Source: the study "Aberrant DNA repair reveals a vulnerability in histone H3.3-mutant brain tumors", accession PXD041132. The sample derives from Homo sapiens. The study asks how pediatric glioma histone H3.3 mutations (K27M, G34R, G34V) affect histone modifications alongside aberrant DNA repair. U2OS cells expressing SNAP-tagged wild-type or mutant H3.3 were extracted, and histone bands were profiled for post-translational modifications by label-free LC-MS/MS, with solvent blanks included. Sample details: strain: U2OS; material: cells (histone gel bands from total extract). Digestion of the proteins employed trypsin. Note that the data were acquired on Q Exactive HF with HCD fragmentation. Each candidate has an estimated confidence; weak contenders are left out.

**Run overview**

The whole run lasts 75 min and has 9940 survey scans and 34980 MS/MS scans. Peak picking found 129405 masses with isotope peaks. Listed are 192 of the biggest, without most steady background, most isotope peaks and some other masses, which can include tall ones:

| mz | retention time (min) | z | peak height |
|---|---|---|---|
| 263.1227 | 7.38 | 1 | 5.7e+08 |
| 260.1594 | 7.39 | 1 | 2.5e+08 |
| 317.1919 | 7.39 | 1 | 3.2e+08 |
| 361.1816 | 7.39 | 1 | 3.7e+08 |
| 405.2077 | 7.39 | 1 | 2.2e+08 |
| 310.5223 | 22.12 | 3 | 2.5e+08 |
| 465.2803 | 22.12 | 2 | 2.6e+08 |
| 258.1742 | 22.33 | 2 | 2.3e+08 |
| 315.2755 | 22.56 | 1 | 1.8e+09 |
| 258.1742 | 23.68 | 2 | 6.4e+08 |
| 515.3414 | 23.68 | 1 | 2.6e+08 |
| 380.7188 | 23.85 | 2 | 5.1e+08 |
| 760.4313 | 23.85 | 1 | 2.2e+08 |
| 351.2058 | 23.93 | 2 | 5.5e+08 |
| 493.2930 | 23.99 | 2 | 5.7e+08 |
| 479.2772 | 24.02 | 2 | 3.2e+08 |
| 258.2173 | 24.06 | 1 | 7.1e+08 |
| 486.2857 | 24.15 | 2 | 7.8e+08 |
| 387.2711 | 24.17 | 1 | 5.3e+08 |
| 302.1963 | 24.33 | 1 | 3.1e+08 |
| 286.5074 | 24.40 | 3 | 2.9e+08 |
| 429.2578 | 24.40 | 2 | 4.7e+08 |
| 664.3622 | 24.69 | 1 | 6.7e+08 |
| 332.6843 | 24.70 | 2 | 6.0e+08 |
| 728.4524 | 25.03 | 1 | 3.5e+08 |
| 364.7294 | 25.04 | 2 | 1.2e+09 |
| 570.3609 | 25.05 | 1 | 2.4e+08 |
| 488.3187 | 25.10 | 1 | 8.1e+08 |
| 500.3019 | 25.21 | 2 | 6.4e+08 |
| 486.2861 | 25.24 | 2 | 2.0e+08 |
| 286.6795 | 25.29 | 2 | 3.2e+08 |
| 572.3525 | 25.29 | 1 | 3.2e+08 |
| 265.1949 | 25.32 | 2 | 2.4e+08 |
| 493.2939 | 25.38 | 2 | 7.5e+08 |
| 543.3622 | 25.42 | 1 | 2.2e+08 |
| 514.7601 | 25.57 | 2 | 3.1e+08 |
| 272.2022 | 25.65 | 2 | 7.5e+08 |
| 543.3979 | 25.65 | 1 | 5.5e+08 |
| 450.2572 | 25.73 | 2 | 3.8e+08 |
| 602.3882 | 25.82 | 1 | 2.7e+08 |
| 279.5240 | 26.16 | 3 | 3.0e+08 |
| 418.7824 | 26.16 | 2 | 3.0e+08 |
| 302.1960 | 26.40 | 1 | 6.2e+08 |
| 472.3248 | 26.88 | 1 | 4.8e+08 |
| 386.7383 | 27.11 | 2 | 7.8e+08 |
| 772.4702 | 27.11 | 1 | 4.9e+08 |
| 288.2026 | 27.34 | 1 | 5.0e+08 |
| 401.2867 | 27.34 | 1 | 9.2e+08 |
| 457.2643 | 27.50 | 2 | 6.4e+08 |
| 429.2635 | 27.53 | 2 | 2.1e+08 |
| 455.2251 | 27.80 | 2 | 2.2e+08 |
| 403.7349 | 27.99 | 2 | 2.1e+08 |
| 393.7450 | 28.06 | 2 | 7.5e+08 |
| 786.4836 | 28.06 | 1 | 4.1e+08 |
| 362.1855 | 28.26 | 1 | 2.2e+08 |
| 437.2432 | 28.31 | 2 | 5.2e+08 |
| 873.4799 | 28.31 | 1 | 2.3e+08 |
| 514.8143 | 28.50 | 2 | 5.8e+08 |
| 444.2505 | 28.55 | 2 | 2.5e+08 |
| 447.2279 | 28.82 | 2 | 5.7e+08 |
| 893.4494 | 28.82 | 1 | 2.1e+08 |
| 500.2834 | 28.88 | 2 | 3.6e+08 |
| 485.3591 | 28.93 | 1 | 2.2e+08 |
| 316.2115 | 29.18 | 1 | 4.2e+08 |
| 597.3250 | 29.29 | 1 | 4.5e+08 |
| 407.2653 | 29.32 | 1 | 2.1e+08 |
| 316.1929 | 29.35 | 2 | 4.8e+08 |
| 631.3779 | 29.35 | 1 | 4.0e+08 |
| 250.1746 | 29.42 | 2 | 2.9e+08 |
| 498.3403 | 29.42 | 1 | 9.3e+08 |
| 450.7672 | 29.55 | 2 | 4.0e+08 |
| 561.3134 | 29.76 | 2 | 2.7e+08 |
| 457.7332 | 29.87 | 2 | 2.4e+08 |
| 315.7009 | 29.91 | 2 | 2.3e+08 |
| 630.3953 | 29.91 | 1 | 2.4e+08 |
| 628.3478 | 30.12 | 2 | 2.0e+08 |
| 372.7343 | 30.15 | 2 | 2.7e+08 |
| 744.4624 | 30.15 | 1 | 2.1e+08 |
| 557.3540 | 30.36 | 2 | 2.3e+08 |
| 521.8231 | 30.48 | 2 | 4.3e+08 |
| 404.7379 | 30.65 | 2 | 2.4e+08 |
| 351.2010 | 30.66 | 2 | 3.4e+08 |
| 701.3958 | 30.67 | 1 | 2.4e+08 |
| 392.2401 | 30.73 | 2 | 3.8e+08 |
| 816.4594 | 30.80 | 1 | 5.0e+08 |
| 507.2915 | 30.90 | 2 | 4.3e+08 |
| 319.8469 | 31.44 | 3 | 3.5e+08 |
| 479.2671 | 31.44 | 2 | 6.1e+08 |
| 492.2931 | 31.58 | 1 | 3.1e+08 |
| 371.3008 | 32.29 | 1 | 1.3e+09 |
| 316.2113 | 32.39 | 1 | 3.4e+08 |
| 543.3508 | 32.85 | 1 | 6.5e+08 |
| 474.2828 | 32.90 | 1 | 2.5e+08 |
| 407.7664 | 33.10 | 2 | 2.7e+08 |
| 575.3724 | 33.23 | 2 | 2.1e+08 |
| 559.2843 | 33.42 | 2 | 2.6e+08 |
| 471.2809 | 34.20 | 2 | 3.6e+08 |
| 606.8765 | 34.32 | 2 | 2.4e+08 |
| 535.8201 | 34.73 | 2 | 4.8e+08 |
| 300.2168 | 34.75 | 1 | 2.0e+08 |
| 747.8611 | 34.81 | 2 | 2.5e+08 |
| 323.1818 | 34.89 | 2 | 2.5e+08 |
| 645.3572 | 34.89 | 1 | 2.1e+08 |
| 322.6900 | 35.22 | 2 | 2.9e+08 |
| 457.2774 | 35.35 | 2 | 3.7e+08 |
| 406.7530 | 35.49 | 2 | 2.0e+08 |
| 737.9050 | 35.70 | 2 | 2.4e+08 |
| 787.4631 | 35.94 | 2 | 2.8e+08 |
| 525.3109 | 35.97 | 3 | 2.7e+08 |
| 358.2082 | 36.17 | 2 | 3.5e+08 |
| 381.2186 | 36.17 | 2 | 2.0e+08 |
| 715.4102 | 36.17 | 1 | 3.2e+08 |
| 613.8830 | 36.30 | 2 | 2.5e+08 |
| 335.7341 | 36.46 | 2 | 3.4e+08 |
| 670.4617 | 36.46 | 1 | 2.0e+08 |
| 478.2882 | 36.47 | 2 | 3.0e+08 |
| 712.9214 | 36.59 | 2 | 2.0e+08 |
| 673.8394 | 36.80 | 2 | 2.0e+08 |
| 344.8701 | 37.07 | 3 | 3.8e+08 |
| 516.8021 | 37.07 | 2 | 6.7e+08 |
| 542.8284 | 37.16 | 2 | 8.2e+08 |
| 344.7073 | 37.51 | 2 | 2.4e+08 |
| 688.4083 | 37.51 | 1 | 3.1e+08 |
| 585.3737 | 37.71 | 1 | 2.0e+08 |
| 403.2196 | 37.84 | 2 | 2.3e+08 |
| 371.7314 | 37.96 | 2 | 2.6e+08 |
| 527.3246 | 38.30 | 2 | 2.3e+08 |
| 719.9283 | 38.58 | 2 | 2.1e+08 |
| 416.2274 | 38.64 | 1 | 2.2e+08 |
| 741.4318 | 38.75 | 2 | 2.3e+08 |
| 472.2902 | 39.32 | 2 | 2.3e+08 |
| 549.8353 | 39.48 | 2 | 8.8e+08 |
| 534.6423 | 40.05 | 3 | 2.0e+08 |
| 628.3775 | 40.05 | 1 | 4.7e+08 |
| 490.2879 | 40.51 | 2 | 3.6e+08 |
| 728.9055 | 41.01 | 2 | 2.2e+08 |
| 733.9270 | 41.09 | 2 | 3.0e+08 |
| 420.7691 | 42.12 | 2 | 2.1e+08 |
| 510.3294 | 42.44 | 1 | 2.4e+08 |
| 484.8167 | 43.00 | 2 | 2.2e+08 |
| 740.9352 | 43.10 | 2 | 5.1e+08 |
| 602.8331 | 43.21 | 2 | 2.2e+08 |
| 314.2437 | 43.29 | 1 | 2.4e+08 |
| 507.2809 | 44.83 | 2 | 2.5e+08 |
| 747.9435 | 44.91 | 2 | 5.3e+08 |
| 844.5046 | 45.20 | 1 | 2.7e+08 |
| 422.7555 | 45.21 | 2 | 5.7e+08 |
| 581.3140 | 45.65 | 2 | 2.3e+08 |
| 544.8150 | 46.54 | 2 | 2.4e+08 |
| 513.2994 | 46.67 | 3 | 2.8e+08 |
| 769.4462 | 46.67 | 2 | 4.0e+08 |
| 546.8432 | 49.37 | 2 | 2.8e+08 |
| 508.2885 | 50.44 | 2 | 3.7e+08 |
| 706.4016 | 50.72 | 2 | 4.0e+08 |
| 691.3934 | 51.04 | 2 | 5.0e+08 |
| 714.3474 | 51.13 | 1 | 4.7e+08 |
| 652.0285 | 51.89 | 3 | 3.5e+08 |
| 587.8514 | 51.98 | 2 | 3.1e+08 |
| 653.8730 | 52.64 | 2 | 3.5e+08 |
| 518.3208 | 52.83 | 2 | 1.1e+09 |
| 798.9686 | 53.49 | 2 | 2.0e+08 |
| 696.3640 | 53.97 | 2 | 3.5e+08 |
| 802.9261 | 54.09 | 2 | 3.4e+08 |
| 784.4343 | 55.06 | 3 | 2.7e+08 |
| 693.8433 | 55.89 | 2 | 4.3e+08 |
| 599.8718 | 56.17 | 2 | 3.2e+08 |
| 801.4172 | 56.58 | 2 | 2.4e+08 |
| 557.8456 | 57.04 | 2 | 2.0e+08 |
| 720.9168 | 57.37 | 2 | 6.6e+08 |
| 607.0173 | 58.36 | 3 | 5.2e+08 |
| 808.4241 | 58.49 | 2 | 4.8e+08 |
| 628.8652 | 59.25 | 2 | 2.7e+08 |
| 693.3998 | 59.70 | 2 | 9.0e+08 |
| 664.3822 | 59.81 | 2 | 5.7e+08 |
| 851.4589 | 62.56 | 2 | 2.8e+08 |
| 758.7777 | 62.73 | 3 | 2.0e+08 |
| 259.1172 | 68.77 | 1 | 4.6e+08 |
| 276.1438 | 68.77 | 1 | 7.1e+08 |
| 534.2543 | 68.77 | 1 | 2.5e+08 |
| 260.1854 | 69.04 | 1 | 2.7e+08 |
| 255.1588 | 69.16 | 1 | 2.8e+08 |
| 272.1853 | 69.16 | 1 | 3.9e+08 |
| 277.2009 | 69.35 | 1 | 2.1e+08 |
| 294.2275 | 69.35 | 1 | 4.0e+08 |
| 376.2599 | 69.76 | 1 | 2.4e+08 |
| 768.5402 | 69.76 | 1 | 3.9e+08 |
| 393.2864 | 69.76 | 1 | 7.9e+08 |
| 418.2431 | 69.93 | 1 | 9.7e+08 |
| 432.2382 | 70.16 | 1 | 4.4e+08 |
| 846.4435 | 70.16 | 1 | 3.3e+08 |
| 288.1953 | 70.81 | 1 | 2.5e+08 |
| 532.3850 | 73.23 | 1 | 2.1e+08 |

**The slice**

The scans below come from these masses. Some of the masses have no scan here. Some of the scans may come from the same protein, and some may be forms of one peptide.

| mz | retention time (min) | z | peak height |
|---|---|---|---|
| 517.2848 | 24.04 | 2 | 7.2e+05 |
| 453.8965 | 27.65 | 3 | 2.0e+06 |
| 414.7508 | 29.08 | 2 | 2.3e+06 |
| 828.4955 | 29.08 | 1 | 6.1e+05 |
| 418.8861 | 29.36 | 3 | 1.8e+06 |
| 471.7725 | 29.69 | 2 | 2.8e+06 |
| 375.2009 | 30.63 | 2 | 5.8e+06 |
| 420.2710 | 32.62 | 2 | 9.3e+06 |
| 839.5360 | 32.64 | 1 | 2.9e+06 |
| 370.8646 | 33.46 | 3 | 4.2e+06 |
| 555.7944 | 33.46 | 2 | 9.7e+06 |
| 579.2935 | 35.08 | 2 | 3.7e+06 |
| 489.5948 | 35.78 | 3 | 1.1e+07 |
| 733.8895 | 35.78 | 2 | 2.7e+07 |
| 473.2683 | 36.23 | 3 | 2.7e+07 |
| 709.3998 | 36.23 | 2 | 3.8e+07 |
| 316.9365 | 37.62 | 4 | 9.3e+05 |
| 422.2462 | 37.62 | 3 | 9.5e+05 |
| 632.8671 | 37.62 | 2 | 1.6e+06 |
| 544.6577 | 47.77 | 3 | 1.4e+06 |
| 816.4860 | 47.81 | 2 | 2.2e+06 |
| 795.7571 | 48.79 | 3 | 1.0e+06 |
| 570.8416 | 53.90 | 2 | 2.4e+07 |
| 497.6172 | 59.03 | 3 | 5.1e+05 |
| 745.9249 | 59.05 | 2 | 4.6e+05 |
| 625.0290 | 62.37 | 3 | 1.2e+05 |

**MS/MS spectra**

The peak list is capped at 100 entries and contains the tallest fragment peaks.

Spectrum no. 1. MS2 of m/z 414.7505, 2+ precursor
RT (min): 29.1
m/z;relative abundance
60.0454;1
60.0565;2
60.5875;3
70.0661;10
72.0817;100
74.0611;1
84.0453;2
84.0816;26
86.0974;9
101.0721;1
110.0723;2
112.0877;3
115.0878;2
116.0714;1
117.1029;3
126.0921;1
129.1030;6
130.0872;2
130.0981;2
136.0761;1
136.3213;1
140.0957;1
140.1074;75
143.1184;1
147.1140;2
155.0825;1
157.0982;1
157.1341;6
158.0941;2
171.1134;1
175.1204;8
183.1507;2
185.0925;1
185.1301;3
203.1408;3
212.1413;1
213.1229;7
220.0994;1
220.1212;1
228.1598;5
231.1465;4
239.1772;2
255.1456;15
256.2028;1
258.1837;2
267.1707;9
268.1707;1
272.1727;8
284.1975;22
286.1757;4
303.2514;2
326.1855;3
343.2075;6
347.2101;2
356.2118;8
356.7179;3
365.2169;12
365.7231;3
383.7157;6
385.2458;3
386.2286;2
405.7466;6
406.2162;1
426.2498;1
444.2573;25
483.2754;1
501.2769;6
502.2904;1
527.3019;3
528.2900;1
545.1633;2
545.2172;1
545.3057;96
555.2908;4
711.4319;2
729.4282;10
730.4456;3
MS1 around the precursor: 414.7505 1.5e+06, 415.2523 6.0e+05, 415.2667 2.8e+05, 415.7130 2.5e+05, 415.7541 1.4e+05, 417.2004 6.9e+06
Peptide call: VK[+56.0262]TTAPR
Est. probability: 90%
Other possibilities: none
Protein: Vesicle-associated membrane protein-associated protein A (VAPA, Q9P0L0) (or a close relative)
Fragment annotation: 175.1204: y1; 272.1727: y2; 343.2075: y3; 444.2573: y4; 545.3057: y5; 729.4282: y6; 365.2169: y6 2+; 284.1975: b2; 385.2458: b3; 158.0941: y1-NH3; 255.1456: y2-NH3; 326.1855: y3-NH3; 426.2498: y4-H2O; 356.2118: y6-H2O 2+; 267.1707: b2-NH3; 256.2028: a2; 405.7466: precursor-H2O 2+; 258.1837: internal K[+56.0262]T-CO; 286.1757: internal K[+56.0262]T; 70.0661: immonium P; 72.0817: immonium V; 74.0611: immonium T; 112.0877: immonium R-NH3

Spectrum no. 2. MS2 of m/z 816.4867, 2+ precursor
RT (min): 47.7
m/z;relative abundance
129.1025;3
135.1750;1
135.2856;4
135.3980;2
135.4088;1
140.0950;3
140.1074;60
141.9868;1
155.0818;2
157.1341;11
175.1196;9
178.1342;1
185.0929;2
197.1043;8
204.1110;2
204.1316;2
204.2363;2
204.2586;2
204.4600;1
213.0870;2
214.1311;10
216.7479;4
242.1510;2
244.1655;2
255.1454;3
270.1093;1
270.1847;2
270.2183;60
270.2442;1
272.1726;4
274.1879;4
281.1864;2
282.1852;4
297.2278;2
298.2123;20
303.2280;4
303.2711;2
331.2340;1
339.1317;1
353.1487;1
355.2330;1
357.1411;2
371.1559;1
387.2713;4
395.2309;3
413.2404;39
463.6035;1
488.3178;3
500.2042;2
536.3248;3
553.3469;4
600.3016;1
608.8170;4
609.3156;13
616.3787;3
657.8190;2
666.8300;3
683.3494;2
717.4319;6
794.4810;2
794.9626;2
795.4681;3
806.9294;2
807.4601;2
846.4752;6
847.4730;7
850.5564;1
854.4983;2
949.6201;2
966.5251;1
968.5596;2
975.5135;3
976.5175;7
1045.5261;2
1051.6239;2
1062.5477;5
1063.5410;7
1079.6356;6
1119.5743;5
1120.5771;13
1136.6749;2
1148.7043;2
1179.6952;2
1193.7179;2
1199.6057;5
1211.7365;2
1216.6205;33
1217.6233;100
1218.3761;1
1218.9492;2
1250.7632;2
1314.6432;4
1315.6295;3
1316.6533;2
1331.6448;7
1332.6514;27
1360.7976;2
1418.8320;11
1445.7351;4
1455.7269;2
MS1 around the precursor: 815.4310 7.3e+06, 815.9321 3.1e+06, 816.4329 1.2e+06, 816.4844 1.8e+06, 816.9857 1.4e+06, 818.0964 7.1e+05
Peptide call: GRPAATEVK[+56.0262]IPK[+56.0262]PR
Est. probability: 40%
Other possibilities: another sequence or form (confidence 60%)
Protein: PC4 and SFRS1-interacting protein (PSIP1, O75475), if the peptide is right
Fragment annotation: 175.1196: y1; 272.1726: y2; 553.3469: y4; 850.5564: y6; 949.6201: y7; 1179.6952: y9; 1250.7632: y10; 1418.8320: y12; 214.1311: b2; 683.3494: b7; 966.5251: b9; 1079.6356: b10; 1360.7976: b12; 255.1454: y2-NH3; 536.3248: y4-NH3; 197.1043: b2-NH3; 1051.6239: a10

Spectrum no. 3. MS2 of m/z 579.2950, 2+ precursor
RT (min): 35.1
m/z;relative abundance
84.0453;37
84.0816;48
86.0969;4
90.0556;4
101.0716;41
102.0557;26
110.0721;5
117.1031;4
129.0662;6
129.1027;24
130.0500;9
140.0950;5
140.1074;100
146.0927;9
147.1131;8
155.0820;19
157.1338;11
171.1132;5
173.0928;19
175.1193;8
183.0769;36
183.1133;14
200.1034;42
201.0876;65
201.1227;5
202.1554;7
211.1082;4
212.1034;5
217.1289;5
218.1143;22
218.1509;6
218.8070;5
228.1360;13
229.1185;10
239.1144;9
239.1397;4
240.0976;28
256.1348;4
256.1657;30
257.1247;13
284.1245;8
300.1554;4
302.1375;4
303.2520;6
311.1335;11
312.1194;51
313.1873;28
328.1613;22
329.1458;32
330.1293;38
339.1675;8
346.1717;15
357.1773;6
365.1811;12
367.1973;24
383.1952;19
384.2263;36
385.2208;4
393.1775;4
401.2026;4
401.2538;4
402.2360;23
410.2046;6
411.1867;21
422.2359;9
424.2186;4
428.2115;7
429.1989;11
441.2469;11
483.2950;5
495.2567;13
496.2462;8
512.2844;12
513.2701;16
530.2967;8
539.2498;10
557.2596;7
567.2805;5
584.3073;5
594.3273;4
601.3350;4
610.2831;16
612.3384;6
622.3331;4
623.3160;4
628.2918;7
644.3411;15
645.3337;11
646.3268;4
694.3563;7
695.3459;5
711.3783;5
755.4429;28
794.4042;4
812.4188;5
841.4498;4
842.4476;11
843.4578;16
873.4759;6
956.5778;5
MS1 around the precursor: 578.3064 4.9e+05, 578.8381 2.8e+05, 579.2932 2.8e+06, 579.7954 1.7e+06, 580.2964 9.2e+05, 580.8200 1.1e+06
Peptide call: EAEVQAK[+56.0262]QQA
Est. probability: 90%
Other possibilities: none
Protein: Adapter SH3BGRL (SH3BGRL, O75368)
Fragment annotation: 90.0556: y1; 218.1143: y2; 346.1717: y3; 530.2967: y4; 601.3350: y5; 201.0876: b2; 330.1293: b3; 429.1989: b4; 557.2596: b5; 628.2918: b6; 812.4188: b7; 200.1034: y2-H2O; 328.1613: y3-H2O; 329.1458: y3-NH3; 512.2844: y4-H2O; 513.2701: y4-NH3; 584.3073: y5-NH3; 183.0769: b2-H2O; 312.1194: b3-H2O; 411.1867: b4-H2O; 539.2498: b5-H2O; 610.2831: b6-H2O; 794.4042: b7-H2O; 102.0557: a1; 173.0928: a2; 302.1375: a3; 401.2026: a4; 300.1554: internal AEV; 339.1675: internal EVQ-H2O; 357.1773: internal EVQ; 384.2263: internal QAK[+56.0262]; 441.2469: internal K[+56.0262]QQ; 483.2950: internal VQAK[+56.0262]; 84.0453: immonium E-H2O; 101.0716: immonium Q

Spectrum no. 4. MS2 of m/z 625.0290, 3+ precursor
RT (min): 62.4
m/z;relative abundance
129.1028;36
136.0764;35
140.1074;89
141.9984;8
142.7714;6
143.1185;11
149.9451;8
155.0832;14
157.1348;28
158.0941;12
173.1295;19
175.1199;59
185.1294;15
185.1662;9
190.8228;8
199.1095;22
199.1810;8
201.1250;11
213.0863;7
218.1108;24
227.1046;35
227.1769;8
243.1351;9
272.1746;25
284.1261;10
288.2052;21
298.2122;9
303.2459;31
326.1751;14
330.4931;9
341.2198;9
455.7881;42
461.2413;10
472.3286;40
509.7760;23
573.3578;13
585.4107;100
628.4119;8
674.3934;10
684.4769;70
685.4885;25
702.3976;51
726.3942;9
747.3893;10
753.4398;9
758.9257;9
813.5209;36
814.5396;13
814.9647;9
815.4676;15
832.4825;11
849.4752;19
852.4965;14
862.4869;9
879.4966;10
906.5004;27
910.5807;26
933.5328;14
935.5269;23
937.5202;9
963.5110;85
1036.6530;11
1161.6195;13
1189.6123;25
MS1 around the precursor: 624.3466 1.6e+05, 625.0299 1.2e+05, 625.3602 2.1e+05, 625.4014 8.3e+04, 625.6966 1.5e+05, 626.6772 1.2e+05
Peptide call: AVRVFEFGGPEVLK[+56.0262]LR
Est. probability: 90%
Other possibilities: none
Protein: Quinone oxidoreductase (CRYZ, Q08257)
Fragment annotation: 175.1199: y1; 288.2052: y2; 472.3286: y3; 585.4107: y4; 684.4769: y5; 813.5209: y6; 910.5807: y7; 455.7881: y7 2+; 573.3578: b5; 702.3976: b6; 849.4752: b7; 906.5004: b8; 963.5110: b9; 1189.6123: b11; 158.0941: y1-NH3; 143.1185: a2; 1161.6195: a11; 155.0832: internal GP; 199.1095: internal PE-CO; 227.1046: internal PE; 284.1261: internal GPE; 298.2122: internal LK[+56.0262]; 326.1751: internal PEV

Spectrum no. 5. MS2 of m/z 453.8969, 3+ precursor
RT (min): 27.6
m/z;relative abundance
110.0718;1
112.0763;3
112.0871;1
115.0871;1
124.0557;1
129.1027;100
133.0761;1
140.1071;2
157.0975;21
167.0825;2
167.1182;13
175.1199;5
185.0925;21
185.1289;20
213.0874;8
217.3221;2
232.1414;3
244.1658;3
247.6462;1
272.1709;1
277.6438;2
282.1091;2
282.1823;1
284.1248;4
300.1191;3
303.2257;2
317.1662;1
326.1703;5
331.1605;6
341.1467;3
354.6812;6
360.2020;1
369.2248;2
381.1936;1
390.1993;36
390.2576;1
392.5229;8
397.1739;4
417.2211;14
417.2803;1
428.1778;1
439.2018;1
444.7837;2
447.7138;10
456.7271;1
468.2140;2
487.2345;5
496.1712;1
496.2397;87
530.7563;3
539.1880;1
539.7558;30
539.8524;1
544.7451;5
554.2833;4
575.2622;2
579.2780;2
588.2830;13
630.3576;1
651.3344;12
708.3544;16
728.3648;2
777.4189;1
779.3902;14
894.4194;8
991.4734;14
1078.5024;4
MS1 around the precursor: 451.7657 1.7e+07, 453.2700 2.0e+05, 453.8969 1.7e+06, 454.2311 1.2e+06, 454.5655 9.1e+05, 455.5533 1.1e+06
Peptide call: K[+56.0262]PSPDAGPHGQGR
Est. probability: 75%
Other possibilities: [+56.0262]-KPSPDAGPHGQGR (confidence 15%)
Same sequence; the site is what is uncertain.
Protein: Reticulocalbin-3 (RCN3, Q96D15)
Fragment annotation (top candidate): 175.1199: y1; 232.1414: y2; 360.2020: y3; 417.2211: y4; 554.2833: y5; 277.6438: y5 2+; 651.3344: y6; 326.1703: y6 2+; 708.3544: y7; 354.6812: y7 2+; 779.3902: y8; 390.1993: y8 2+; 894.4194: y9; 447.7138: y9 2+; 991.4734: y10; 496.2397: y10 2+; 331.1605: y10 3+; 1078.5024: y11; 539.7558: y11 2+; 588.2830: y12 2+; 392.5229: y12 3+; 282.1823: b2; 439.2018: y9-NH3 2+; 487.2345: y10-H2O 2+; 530.7563: y11-H2O 2+; 579.2780: y12-H2O 2+; 157.0975: internal PS-CO; 167.0825: internal PS-H2O; 185.0925: internal PS; 213.0874: internal PD; 282.1091: internal SPD-H2O; 284.1248: internal PDA; 300.1191: internal SPD; 341.1467: internal PDAG; 397.1739: internal PSPD; 575.2622: internal PDAGPH; 110.0718: immonium H; 112.0871: immonium R-NH3

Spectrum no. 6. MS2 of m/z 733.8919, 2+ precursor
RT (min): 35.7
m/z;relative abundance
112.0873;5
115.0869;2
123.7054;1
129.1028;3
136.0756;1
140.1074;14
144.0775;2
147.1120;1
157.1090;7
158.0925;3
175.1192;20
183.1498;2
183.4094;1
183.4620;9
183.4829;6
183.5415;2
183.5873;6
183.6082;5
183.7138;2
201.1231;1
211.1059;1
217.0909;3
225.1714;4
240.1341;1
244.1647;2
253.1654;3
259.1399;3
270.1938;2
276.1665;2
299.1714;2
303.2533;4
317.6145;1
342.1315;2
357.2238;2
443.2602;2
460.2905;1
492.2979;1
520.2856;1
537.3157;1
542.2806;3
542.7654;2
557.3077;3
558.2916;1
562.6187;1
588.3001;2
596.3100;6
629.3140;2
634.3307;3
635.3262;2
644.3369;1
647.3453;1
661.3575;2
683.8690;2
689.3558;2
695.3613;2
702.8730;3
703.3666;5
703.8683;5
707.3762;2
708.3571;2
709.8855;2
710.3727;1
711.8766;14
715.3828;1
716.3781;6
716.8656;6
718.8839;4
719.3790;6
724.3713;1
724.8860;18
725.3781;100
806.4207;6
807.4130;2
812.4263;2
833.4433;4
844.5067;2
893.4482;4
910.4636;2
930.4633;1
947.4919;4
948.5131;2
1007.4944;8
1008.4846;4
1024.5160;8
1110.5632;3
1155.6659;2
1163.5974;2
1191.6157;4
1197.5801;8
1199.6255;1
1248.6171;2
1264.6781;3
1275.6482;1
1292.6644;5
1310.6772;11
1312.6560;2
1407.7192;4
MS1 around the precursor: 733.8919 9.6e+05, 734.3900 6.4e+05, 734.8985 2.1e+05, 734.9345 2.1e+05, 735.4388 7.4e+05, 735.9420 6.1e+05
Peptide call: RLSYNTASNK[+56.0262]TR
Est. probability: 90%
Other possibilities: none
Protein: Large ribosomal subunit protein eL34 (RPL34, P49207)
Fragment annotation: 175.1192: y1; 276.1665: y2; 460.2905: y3; 661.3575: y5; 833.4433: y7; 947.4919: y8; 1110.5632: y9; 1197.5801: y10; 1310.6772: y11; 270.1938: b2; 357.2238: b3; 520.2856: b4; 634.3307: b5; 806.4207: b7; 893.4482: b8; 1007.4944: b9; 1191.6157: b10; 596.3100: b10 2+; 1292.6644: b11; 157.1090: y1-H2O; 158.0925: y1-NH3; 259.1399: y2-NH3; 443.2602: y3-NH3; 557.3077: y4-NH3; 644.3369: y5-NH3; 715.3828: y6-NH3; 930.4633: y8-NH3; 253.1654: b2-NH3; 1275.6482: b11-NH3; 724.8860: precursor-H2O 2+; 725.3781: precursor-NH3 2+; 201.1231: internal LS; 299.1714: internal NK[+56.0262]; 112.0873: immonium R-NH3; 136.0756: immonium Y

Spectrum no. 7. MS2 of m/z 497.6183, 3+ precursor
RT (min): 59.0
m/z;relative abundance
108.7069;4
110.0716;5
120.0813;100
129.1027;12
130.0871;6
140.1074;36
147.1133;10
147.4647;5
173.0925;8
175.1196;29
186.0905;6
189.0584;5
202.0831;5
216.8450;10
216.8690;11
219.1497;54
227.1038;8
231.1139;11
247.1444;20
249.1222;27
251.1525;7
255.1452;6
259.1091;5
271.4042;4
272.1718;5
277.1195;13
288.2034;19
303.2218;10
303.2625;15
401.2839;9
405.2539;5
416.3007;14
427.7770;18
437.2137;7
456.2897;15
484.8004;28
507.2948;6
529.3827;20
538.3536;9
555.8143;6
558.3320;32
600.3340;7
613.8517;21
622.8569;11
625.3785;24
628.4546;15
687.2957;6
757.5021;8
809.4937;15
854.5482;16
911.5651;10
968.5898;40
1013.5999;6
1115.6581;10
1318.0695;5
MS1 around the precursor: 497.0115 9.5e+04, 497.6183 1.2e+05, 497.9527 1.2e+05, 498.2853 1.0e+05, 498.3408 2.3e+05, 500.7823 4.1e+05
Peptide call: VFEFGGPEVLKLR
Est. probability: 99%
Other possibilities: none
Protein: Quinone oxidoreductase (CRYZ, Q08257)
Fragment annotation: 175.1196: y1; 288.2034: y2; 416.3007: y3; 529.3827: y4; 628.4546: y5; 757.5021: y6; 854.5482: y7; 427.7770: y7 2+; 911.5651: y8; 456.2897: y8 2+; 968.5898: y9; 484.8004: y9 2+; 1115.6581: y10; 558.3320: y10 2+; 622.8569: y11 2+; 247.1444: b2; 613.8517: y11-H2O 2+; 219.1497: a2; 227.1038: internal PE; 249.1222: internal FE-CO; 259.1091: internal FE-H2O; 277.1195: internal FE; 120.0813: immonium F

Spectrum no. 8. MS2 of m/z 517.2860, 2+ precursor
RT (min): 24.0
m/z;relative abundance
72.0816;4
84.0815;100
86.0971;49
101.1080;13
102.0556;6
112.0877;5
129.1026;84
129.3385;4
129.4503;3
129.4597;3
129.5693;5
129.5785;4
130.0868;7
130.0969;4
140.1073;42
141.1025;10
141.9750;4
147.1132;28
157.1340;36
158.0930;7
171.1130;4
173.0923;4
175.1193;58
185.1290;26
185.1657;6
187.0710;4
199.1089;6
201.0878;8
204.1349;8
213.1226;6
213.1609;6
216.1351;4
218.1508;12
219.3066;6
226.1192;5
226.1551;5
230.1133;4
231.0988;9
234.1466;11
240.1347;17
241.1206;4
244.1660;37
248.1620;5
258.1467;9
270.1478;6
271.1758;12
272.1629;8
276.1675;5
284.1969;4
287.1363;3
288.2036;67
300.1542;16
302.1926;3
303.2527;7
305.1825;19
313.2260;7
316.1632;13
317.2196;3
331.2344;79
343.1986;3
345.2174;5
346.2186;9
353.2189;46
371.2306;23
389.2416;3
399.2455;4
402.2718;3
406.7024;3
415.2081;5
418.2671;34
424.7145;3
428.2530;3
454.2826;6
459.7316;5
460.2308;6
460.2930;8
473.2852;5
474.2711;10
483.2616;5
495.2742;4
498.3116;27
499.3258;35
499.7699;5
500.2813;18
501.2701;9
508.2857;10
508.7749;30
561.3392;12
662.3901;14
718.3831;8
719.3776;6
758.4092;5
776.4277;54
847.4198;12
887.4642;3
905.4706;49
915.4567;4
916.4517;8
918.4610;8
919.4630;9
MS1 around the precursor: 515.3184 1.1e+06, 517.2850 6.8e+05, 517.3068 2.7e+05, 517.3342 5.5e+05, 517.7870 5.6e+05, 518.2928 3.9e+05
Peptide call: KENTTK[+56.0262]TR
Est. probability: 90%
Other possibilities: none
Protein: Protein CMSS1 (CMSS1, Q9BQ75)
Fragment annotation: 175.1193: y1; 276.1675: y2; 460.2930: y3; 561.3392: y4; 662.3901: y5; 776.4277: y6; 905.4706: y7; 258.1467: b2; 758.4092: b6; 158.0930: y1-NH3; 272.1629: y4-H2O 2+; 887.4642: y7-H2O; 240.1347: b2-H2O; 241.1206: b2-NH3; 101.1080: a1; 508.2857: precursor-H2O 2+; 508.7749: precursor-NH3 2+; 501.2701: internal NTTK[+56.0262]; 84.0815: immonium K-NH3; 102.0556: immonium E; 112.0877: immonium R-NH3

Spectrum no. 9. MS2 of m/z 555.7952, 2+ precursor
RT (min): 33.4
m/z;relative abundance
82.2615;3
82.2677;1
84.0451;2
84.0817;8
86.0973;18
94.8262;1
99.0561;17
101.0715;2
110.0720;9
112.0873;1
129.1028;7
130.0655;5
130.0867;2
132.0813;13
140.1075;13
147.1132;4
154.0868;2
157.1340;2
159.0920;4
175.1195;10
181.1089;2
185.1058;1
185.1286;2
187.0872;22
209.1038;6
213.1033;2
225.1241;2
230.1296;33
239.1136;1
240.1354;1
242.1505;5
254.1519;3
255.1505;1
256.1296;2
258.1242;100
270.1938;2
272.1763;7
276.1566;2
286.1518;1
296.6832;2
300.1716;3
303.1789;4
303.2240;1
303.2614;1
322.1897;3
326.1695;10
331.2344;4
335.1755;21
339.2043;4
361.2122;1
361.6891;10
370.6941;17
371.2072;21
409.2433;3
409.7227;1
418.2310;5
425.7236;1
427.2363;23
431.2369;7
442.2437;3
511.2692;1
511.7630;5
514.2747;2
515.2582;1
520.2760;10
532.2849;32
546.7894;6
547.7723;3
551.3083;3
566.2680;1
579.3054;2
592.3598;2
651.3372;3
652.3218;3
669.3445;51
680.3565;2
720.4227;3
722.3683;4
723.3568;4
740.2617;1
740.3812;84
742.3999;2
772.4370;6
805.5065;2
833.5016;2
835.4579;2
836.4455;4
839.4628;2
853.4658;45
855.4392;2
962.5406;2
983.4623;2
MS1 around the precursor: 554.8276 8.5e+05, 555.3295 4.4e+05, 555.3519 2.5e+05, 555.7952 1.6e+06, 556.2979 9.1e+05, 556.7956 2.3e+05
Peptide call: AWIAHTQQR
Est. probability: 99%
Other possibilities: none
Protein: Reticulocalbin-3 (RCN3, Q96D15)
Fragment annotation: 175.1195: y1; 303.1789: y2; 431.2369: y3; 532.2849: y4; 669.3445: y5; 335.1755: y5 2+; 740.3812: y6; 370.6941: y6 2+; 853.4658: y7; 427.2363: y7 2+; 520.2760: y8 2+; 258.1242: b2; 371.2072: b3; 442.2437: b4; 579.3054: b5; 680.3565: b6; 286.1518: y2-NH3; 514.2747: y4-H2O; 515.2582: y4-NH3; 651.3372: y5-H2O; 652.3218: y5-NH3; 326.1695: y5-H2O 2+; 722.3683: y6-H2O; 723.3568: y6-NH3; 361.6891: y6-H2O 2+; 835.4579: y7-H2O; 836.4455: y7-NH3; 418.2310: y7-H2O 2+; 511.2692: y8-H2O 2+; 511.7630: y8-NH3 2+; 230.1296: a2; 551.3083: a5; 546.7894: precursor-H2O 2+; 157.1340: internal IA-CO; 181.1089: internal AH-CO; 185.1286: internal IA; 209.1038: internal AH; 239.1136: internal HT; 272.1763: internal WI-CO; 300.1716: internal WI; 322.1897: internal IAH; 84.0451: immonium Q-NH3; 86.0973: immonium L/I; 101.0715: immonium Q; 110.0720: immonium H; 112.0873: immonium R-NH3; 159.0920: immonium W

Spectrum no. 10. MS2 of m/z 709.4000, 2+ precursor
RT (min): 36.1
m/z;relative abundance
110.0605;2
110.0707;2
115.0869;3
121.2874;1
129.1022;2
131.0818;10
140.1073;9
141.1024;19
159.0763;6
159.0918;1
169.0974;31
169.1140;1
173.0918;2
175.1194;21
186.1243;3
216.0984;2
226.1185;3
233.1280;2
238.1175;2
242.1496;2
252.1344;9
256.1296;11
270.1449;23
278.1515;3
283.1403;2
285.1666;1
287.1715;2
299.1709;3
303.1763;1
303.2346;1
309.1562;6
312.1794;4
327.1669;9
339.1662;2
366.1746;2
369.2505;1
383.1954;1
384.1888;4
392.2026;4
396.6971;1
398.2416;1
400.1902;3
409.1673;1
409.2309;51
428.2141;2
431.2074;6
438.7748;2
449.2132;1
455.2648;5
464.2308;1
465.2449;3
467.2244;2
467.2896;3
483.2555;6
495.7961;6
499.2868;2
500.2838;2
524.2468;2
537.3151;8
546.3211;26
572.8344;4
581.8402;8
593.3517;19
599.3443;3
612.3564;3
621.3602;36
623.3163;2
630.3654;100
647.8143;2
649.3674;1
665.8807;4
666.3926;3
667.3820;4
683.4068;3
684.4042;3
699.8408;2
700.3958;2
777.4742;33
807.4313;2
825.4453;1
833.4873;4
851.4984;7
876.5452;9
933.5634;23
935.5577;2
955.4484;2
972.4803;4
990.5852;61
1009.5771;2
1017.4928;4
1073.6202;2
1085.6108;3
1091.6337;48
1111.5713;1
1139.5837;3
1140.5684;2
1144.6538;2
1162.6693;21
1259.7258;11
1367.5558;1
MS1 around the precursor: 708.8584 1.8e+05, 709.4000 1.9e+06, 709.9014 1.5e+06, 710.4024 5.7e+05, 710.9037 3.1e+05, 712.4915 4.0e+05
Peptide call: SAPATGGVK[+56.0262]K[+56.0262]PHR
Est. probability: 90%
Other possibilities: none
Protein: Histone H3.1 (H3C1, P68431) (or a close relative)
Fragment annotation: 175.1194: y1; 312.1794: y2; 409.2309: y3; 593.3517: y4; 777.4742: y5; 876.5452: y6; 438.7748: y6 2+; 933.5634: y7; 467.2896: y7 2+; 990.5852: y8; 495.7961: y8 2+; 1091.6337: y9; 546.3211: y9 2+; 1162.6693: y10; 581.8402: y10 2+; 1259.7258: y11; 630.3654: y11 2+; 665.8807: y12 2+; 159.0763: b2; 256.1296: b3; 327.1669: b4; 428.2141: b5; 825.4453: b9; 1009.5771: b10; 392.2026: y3-NH3; 1073.6202: y9-H2O; 537.3151: y9-H2O 2+; 1144.6538: y10-H2O; 572.8344: y10-H2O 2+; 621.3602: y11-H2O 2+; 238.1175: b3-H2O; 309.1562: b4-H2O; 467.2244: b6-H2O; 524.2468: b7-H2O; 623.3163: b8-H2O; 807.4313: b9-H2O; 131.0818: a2; 299.1709: a4; 700.3958: precursor-H2O 2+; 141.1024: internal AP-CO; 169.0974: internal AP; 173.0918: internal AT; 216.0984: internal TGG; 252.1344: internal PAT-H2O; 270.1449: internal PAT; 369.2505: internal K[+56.0262]K[+56.0262]; 384.1888: internal PATGG; 398.2416: internal GGVK[+56.0262]; 483.2555: internal PATGGV; 110.0707: immonium H

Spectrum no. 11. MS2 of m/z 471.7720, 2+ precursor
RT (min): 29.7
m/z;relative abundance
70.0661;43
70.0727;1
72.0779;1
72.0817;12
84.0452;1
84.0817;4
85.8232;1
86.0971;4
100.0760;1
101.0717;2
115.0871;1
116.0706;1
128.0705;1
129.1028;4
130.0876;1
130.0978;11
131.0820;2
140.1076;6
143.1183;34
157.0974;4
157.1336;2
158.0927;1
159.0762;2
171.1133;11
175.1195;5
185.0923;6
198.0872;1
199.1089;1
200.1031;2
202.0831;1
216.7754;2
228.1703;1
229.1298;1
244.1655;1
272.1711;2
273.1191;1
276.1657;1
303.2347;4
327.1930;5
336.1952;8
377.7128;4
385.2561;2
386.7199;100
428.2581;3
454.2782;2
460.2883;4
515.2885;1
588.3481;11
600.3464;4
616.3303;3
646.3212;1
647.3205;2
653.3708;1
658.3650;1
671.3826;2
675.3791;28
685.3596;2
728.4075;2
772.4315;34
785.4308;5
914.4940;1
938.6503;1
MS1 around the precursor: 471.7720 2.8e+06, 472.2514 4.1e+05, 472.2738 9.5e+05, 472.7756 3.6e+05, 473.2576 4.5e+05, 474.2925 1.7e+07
Peptide call: AVPSQK[+56.0262]RT
Est. probability: 90%
Other possibilities: none
Protein: Protein S100-A11 (S100A11, P31949)
Fragment annotation: 276.1657: y2; 460.2883: y3; 588.3481: y4; 675.3791: y5; 772.4315: y6; 386.7199: y6 2+; 171.1133: b2; 377.7128: y6-H2O 2+; 143.1183: a2; 157.0974: internal PS-CO; 185.0923: internal PS; 653.3708: internal PSQK[+56.0262]R; 70.0661: immonium P; 72.0817: immonium V; 84.0452: immonium Q-NH3; 101.0717: immonium Q

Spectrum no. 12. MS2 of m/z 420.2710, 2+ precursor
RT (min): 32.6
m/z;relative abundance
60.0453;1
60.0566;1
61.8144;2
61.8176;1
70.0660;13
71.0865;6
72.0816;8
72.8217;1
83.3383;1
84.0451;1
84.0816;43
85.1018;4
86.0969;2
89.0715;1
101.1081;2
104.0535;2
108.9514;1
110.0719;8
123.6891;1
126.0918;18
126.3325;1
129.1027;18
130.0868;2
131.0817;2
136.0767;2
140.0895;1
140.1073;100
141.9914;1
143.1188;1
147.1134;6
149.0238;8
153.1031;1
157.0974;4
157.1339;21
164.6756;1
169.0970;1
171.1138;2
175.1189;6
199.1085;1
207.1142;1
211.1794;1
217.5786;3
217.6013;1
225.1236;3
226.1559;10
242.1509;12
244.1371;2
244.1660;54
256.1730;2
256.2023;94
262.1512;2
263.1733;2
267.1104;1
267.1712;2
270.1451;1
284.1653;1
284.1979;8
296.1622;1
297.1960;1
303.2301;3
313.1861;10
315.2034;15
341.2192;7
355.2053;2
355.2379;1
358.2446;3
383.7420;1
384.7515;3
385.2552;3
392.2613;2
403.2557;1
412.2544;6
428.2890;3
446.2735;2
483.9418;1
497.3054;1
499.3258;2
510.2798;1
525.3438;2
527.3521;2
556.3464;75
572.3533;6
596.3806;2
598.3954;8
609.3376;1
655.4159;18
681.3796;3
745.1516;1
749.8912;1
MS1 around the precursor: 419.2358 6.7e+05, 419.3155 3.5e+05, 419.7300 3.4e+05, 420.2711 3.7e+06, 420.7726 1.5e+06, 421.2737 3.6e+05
Peptide call: K[+56.0262]VGK[+56.0262]APK
Est. probability: 90%
Other possibilities: none
Protein: Large ribosomal subunit protein eL34 (RPL34, P49207)
Fragment annotation: 147.1134: y1; 244.1660: y2; 315.2034: y3; 499.3258: y4; 556.3464: y5; 655.4159: y6; 284.1979: b2; 341.2192: b3; 525.3438: b4; 263.1733: b4 2+; 596.3806: b5; 129.1027: y1-H2O; 130.0868: y1-NH3; 226.1559: y2-H2O; 267.1712: b2-NH3; 157.1339: a1; 256.2023: a2; 157.0974: internal VG; 169.0970: internal AP; 242.1509: internal GK[+56.0262]; 313.1861: internal GK[+56.0262]A; 412.2544: internal VGK[+56.0262]A; 70.0660: immonium P; 72.0816: immonium V; 84.0816: immonium K-NH3; 101.1081: immonium K

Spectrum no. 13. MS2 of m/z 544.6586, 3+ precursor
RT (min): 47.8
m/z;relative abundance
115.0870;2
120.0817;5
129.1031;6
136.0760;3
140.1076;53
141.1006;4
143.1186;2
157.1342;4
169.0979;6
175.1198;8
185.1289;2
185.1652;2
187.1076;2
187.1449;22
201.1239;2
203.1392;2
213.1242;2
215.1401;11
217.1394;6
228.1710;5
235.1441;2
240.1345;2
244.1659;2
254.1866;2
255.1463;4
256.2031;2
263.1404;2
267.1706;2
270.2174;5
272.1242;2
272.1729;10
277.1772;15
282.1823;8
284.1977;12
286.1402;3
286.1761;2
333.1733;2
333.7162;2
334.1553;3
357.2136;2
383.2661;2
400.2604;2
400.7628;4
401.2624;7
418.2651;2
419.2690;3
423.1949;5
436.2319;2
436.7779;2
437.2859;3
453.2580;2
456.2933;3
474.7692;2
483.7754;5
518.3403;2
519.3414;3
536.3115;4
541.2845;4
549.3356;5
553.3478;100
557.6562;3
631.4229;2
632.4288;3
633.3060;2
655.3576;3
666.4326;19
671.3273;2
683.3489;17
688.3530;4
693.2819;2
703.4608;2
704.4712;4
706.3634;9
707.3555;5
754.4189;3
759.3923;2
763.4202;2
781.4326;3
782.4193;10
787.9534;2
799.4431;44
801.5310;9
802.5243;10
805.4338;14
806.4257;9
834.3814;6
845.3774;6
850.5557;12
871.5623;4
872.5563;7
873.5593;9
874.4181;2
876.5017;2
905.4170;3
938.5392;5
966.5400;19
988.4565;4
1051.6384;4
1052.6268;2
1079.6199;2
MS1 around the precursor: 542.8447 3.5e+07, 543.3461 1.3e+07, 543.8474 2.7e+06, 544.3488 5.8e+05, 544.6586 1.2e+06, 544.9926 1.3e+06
Peptide call: GRPAATEVK[+56.0262]IPK[+56.0262]PR
Est. probability: 90%
Other possibilities: none
Protein: PC4 and SFRS1-interacting protein (PSIP1, O75475)
Fragment annotation: 175.1198: y1; 272.1729: y2; 456.2933: y3; 553.3478: y4; 277.1772: y4 2+; 666.4326: y5; 333.7162: y5 2+; 850.5557: y6; 453.2580: b5; 683.3489: b7; 782.4193: b8; 966.5400: b9; 483.7754: b9 2+; 1079.6199: b10; 255.1463: y2-NH3; 436.2319: b5-NH3; 333.1733: b7-H2O 2+; 474.7692: b9-H2O 2+; 655.3576: a7; 754.4189: a8; 938.5392: a9; 240.1345: internal PAA

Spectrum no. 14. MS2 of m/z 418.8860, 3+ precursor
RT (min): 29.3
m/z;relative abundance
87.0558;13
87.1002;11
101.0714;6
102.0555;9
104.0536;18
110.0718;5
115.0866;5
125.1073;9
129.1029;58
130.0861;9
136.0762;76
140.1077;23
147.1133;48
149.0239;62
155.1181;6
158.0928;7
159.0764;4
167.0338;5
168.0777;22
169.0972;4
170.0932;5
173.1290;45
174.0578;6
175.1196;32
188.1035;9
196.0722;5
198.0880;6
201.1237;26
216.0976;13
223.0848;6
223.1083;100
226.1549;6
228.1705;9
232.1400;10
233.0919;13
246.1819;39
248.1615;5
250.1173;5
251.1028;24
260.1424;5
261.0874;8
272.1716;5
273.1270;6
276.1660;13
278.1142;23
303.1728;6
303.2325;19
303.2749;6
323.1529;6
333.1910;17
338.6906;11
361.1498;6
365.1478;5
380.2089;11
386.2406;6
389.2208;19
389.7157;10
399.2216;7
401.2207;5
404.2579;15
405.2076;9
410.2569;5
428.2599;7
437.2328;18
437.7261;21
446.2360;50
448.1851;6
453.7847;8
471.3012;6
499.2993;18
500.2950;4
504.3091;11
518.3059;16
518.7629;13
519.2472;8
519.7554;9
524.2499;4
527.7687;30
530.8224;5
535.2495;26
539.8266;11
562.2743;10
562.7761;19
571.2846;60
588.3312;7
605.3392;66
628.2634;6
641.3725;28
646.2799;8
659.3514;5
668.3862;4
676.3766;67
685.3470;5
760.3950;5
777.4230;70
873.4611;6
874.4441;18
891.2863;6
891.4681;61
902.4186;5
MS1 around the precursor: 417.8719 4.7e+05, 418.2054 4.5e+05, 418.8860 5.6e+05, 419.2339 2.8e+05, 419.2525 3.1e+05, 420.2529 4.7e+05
Peptide call: LSYNTASNKTR
Est. probability: 99%
Other possibilities: none
Protein: Large ribosomal subunit protein eL34 (RPL34, P49207)
Fragment annotation: 175.1196: y1; 276.1660: y2; 404.2579: y3; 518.3059: y4; 605.3392: y5; 303.1728: y5 2+; 676.3766: y6; 338.6906: y6 2+; 777.4230: y7; 389.2208: y7 2+; 891.4681: y8; 446.2360: y8 2+; 527.7687: y9 2+; 571.2846: y10 2+; 201.1237: b2; 158.0928: y1-NH3; 500.2950: y4-H2O; 659.3514: y6-NH3; 760.3950: y7-NH3; 380.2089: y7-H2O 2+; 873.4611: y8-H2O; 874.4441: y8-NH3; 437.2328: y8-H2O 2+; 437.7261: y8-NH3 2+; 518.7629: y9-H2O 2+; 562.2743: y10-H2O 2+; 562.7761: y10-NH3 2+; 173.1290: a2; 159.0764: internal AS; 188.1035: internal NT-CO; 198.0880: internal NT-H2O; 216.0976: internal NT; 223.1083: internal SY-CO; 233.0919: internal SY-H2O; 250.1173: internal YN-CO; 251.1028: internal SY; 278.1142: internal YN; 365.1478: internal SYN; 87.0558: immonium N; 136.0762: immonium Y

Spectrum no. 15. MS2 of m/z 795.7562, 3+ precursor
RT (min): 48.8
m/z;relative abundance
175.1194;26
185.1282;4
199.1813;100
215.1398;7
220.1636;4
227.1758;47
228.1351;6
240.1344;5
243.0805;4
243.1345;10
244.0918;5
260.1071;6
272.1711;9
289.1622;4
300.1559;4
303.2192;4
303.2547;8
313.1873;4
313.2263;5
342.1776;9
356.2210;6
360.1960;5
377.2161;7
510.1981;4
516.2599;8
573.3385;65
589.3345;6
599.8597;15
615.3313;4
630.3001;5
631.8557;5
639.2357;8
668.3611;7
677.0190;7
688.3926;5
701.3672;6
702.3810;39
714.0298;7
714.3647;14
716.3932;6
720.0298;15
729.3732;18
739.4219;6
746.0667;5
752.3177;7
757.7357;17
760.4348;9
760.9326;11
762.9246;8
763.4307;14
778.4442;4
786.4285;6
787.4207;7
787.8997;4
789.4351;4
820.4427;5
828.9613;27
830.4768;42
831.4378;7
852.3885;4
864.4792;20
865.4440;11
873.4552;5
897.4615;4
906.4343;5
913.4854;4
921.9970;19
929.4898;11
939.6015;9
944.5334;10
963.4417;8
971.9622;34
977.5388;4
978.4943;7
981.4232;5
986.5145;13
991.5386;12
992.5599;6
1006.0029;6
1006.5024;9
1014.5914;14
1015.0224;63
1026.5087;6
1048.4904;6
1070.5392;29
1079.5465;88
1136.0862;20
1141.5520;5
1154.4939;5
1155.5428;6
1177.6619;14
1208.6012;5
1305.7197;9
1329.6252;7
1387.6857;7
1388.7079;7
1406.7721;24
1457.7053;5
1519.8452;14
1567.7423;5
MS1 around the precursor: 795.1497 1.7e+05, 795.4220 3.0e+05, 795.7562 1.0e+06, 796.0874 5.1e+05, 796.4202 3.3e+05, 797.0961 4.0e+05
Peptide call: LLEGEDAHLTQYK[+56.0262]KEPVTTR via the M+1 peak
Est. probability: 90%
Other possibilities: none
Protein: Keratin, type I cytoskeletal 17 (KRT17, Q04695) (or a close relative), a common contaminant
Fragment annotation: 175.1194: y1; 377.2161: y3; 573.3385: y5; 702.3810: y6; 830.4768: y7; 1014.5914: y8; 1177.6619: y9; 589.3345: y9 2+; 1305.7197: y10; 1406.7721: y11; 1519.8452: y12; 760.4348: y12 2+; 828.9613: y13 2+; 864.4792: y14 2+; 921.9970: y15 2+; 986.5145: y16 2+; 1015.0224: y17 2+; 677.0190: y17 3+; 720.0298: y18 3+; 1136.0862: y19 2+; 227.1758: b2; 356.2210: b3; 978.4943: b9; 1079.5465: b10; 820.4427: y13-NH3 2+; 913.4854: y15-NH3 2+; 1006.5024: y17-NH3 2+; 1070.5392: y18-H2O 2+; 897.4615: b15-H2O 2+; 199.1813: a2; 215.1398: internal LT; 243.1345: internal LE; 300.1559: internal LEG; 313.2263: internal K[+56.0262]K; 760.9326: y12 2+ isotope

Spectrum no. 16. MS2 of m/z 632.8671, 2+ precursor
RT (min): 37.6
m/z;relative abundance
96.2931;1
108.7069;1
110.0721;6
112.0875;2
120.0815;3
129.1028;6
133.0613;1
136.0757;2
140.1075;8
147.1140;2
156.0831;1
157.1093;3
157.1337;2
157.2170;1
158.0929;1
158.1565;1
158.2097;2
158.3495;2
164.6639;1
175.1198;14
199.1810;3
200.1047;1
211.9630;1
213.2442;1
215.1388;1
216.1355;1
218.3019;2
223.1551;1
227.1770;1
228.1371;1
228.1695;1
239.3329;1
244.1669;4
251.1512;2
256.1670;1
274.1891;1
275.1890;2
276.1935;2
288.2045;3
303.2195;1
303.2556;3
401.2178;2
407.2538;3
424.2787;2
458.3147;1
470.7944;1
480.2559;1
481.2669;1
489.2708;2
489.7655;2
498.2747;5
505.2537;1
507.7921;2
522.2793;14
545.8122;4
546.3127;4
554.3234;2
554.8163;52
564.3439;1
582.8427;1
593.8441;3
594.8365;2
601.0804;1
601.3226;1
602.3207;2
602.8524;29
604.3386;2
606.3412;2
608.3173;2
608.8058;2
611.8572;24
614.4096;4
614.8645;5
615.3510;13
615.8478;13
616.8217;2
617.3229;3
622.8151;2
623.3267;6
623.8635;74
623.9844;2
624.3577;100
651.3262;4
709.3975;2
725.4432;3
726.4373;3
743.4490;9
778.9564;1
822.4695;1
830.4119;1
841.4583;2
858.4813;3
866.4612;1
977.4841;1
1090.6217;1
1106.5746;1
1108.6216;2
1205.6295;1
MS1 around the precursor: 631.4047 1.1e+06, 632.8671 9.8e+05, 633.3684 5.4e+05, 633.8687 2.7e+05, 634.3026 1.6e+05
Peptide call: HLRDEGLRLR
Est. probability: 98%
Other possibilities: none
Protein: Vesicle-associated membrane protein-associated protein A (VAPA, Q9P0L0)
Fragment annotation: 175.1198: y1; 288.2045: y2; 614.4096: y5; 743.4490: y6; 858.4813: y7; 507.7921: y8 2+; 564.3439: y9 2+; 251.1512: b2; 407.2538: b3; 522.2793: b4; 651.3262: b5; 489.2708: b8 2+; 1090.6217: b9; 545.8122: b9 2+; 157.1093: y1-H2O; 158.0929: y1-NH3; 725.4432: y6-H2O; 726.4373: y6-NH3; 841.4583: y7-NH3; 505.2537: b4-NH3; 480.2559: b8-H2O 2+; 223.1551: a2; 623.3267: a5; 623.8635: precursor-H2O 2+; 624.3577: precursor-NH3 2+; 110.0721: immonium H; 112.0875: immonium R-NH3; 546.3127: b9 2+ isotope

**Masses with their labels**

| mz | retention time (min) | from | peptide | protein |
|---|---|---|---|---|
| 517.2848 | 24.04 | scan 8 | KENTTK[+56.0262]TR | CMSS1 |
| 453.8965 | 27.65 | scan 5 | K[+56.0262]PSPDAGPHGQGR (site uncertain) | RCN3 |
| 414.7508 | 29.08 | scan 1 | VK[+56.0262]TTAPR | VAPA (or a close relative) |
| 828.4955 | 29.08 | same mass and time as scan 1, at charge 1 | VK[+56.0262]TTAPR | VAPA (or a close relative) |
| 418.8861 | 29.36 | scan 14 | LSYNTASNKTR | RPL34 |
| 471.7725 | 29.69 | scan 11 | AVPSQK[+56.0262]RT | S100A11 |
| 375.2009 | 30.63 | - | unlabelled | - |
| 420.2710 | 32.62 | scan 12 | K[+56.0262]VGK[+56.0262]APK | RPL34 |
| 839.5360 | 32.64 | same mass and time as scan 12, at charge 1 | K[+56.0262]VGK[+56.0262]APK | RPL34 |
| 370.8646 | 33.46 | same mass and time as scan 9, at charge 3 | AWIAHTQQR | RCN3 |
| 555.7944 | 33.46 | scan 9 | AWIAHTQQR | RCN3 |
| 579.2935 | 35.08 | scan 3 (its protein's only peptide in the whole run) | EAEVQAK[+56.0262]QQA | SH3BGRL (rests on one peptide) |
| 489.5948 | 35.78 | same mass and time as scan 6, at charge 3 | RLSYNTASNK[+56.0262]TR | RPL34 |
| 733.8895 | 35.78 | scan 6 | RLSYNTASNK[+56.0262]TR | RPL34 |
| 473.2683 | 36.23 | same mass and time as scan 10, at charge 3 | SAPATGGVK[+56.0262]K[+56.0262]PHR | H3C1 (or a close relative) |
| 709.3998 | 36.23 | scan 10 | SAPATGGVK[+56.0262]K[+56.0262]PHR | H3C1 (or a close relative) |
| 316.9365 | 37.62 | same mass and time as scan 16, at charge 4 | HLRDEGLRLR | VAPA |
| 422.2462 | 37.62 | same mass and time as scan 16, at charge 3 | HLRDEGLRLR | VAPA |
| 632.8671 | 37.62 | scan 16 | HLRDEGLRLR | VAPA |
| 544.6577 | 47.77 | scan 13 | GRPAATEVK[+56.0262]IPK[+56.0262]PR | PSIP1 |
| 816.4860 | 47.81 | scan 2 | GRPAATEVK[+56.0262]IPK[+56.0262]PR (only a guess) | PSIP1, if the peptide is right |
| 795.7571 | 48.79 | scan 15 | LLEGEDAHLTQYK[+56.0262]KEPVTTR via the M+1 peak | KRT17 (or a close relative), a contaminant |
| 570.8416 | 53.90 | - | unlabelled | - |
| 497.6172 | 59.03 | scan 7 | VFEFGGPEVLKLR | CRYZ |
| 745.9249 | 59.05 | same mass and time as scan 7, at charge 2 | VFEFGGPEVLKLR | CRYZ |
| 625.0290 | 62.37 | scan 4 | AVRVFEFGGPEVLK[+56.0262]LR | CRYZ |

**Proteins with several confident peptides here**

- Scans 1 and 16: 2 peptides of Vesicle-associated membrane protein-associated protein A (VAPA, Q9P0L0). These scans cover residues 51-57 and 195-204 of its 249 residues. 1 of the peptides could also come from a close relative.
- Scans 4 and 7: 2 peptides of Quinone oxidoreductase (CRYZ, Q08257). These scans cover residues 10-25 of its 329 residues.
- Scans 5 and 9: 2 peptides of Reticulocalbin-3 (RCN3, Q96D15). These scans cover residues 21-33 and 104-112 of its 328 residues.
- Scans 6, 12 and 14: 3 peptides of Large ribosomal subunit protein eL34 (RPL34, P49207). These scans cover residues 10-21 and 37-43 of its 117 residues.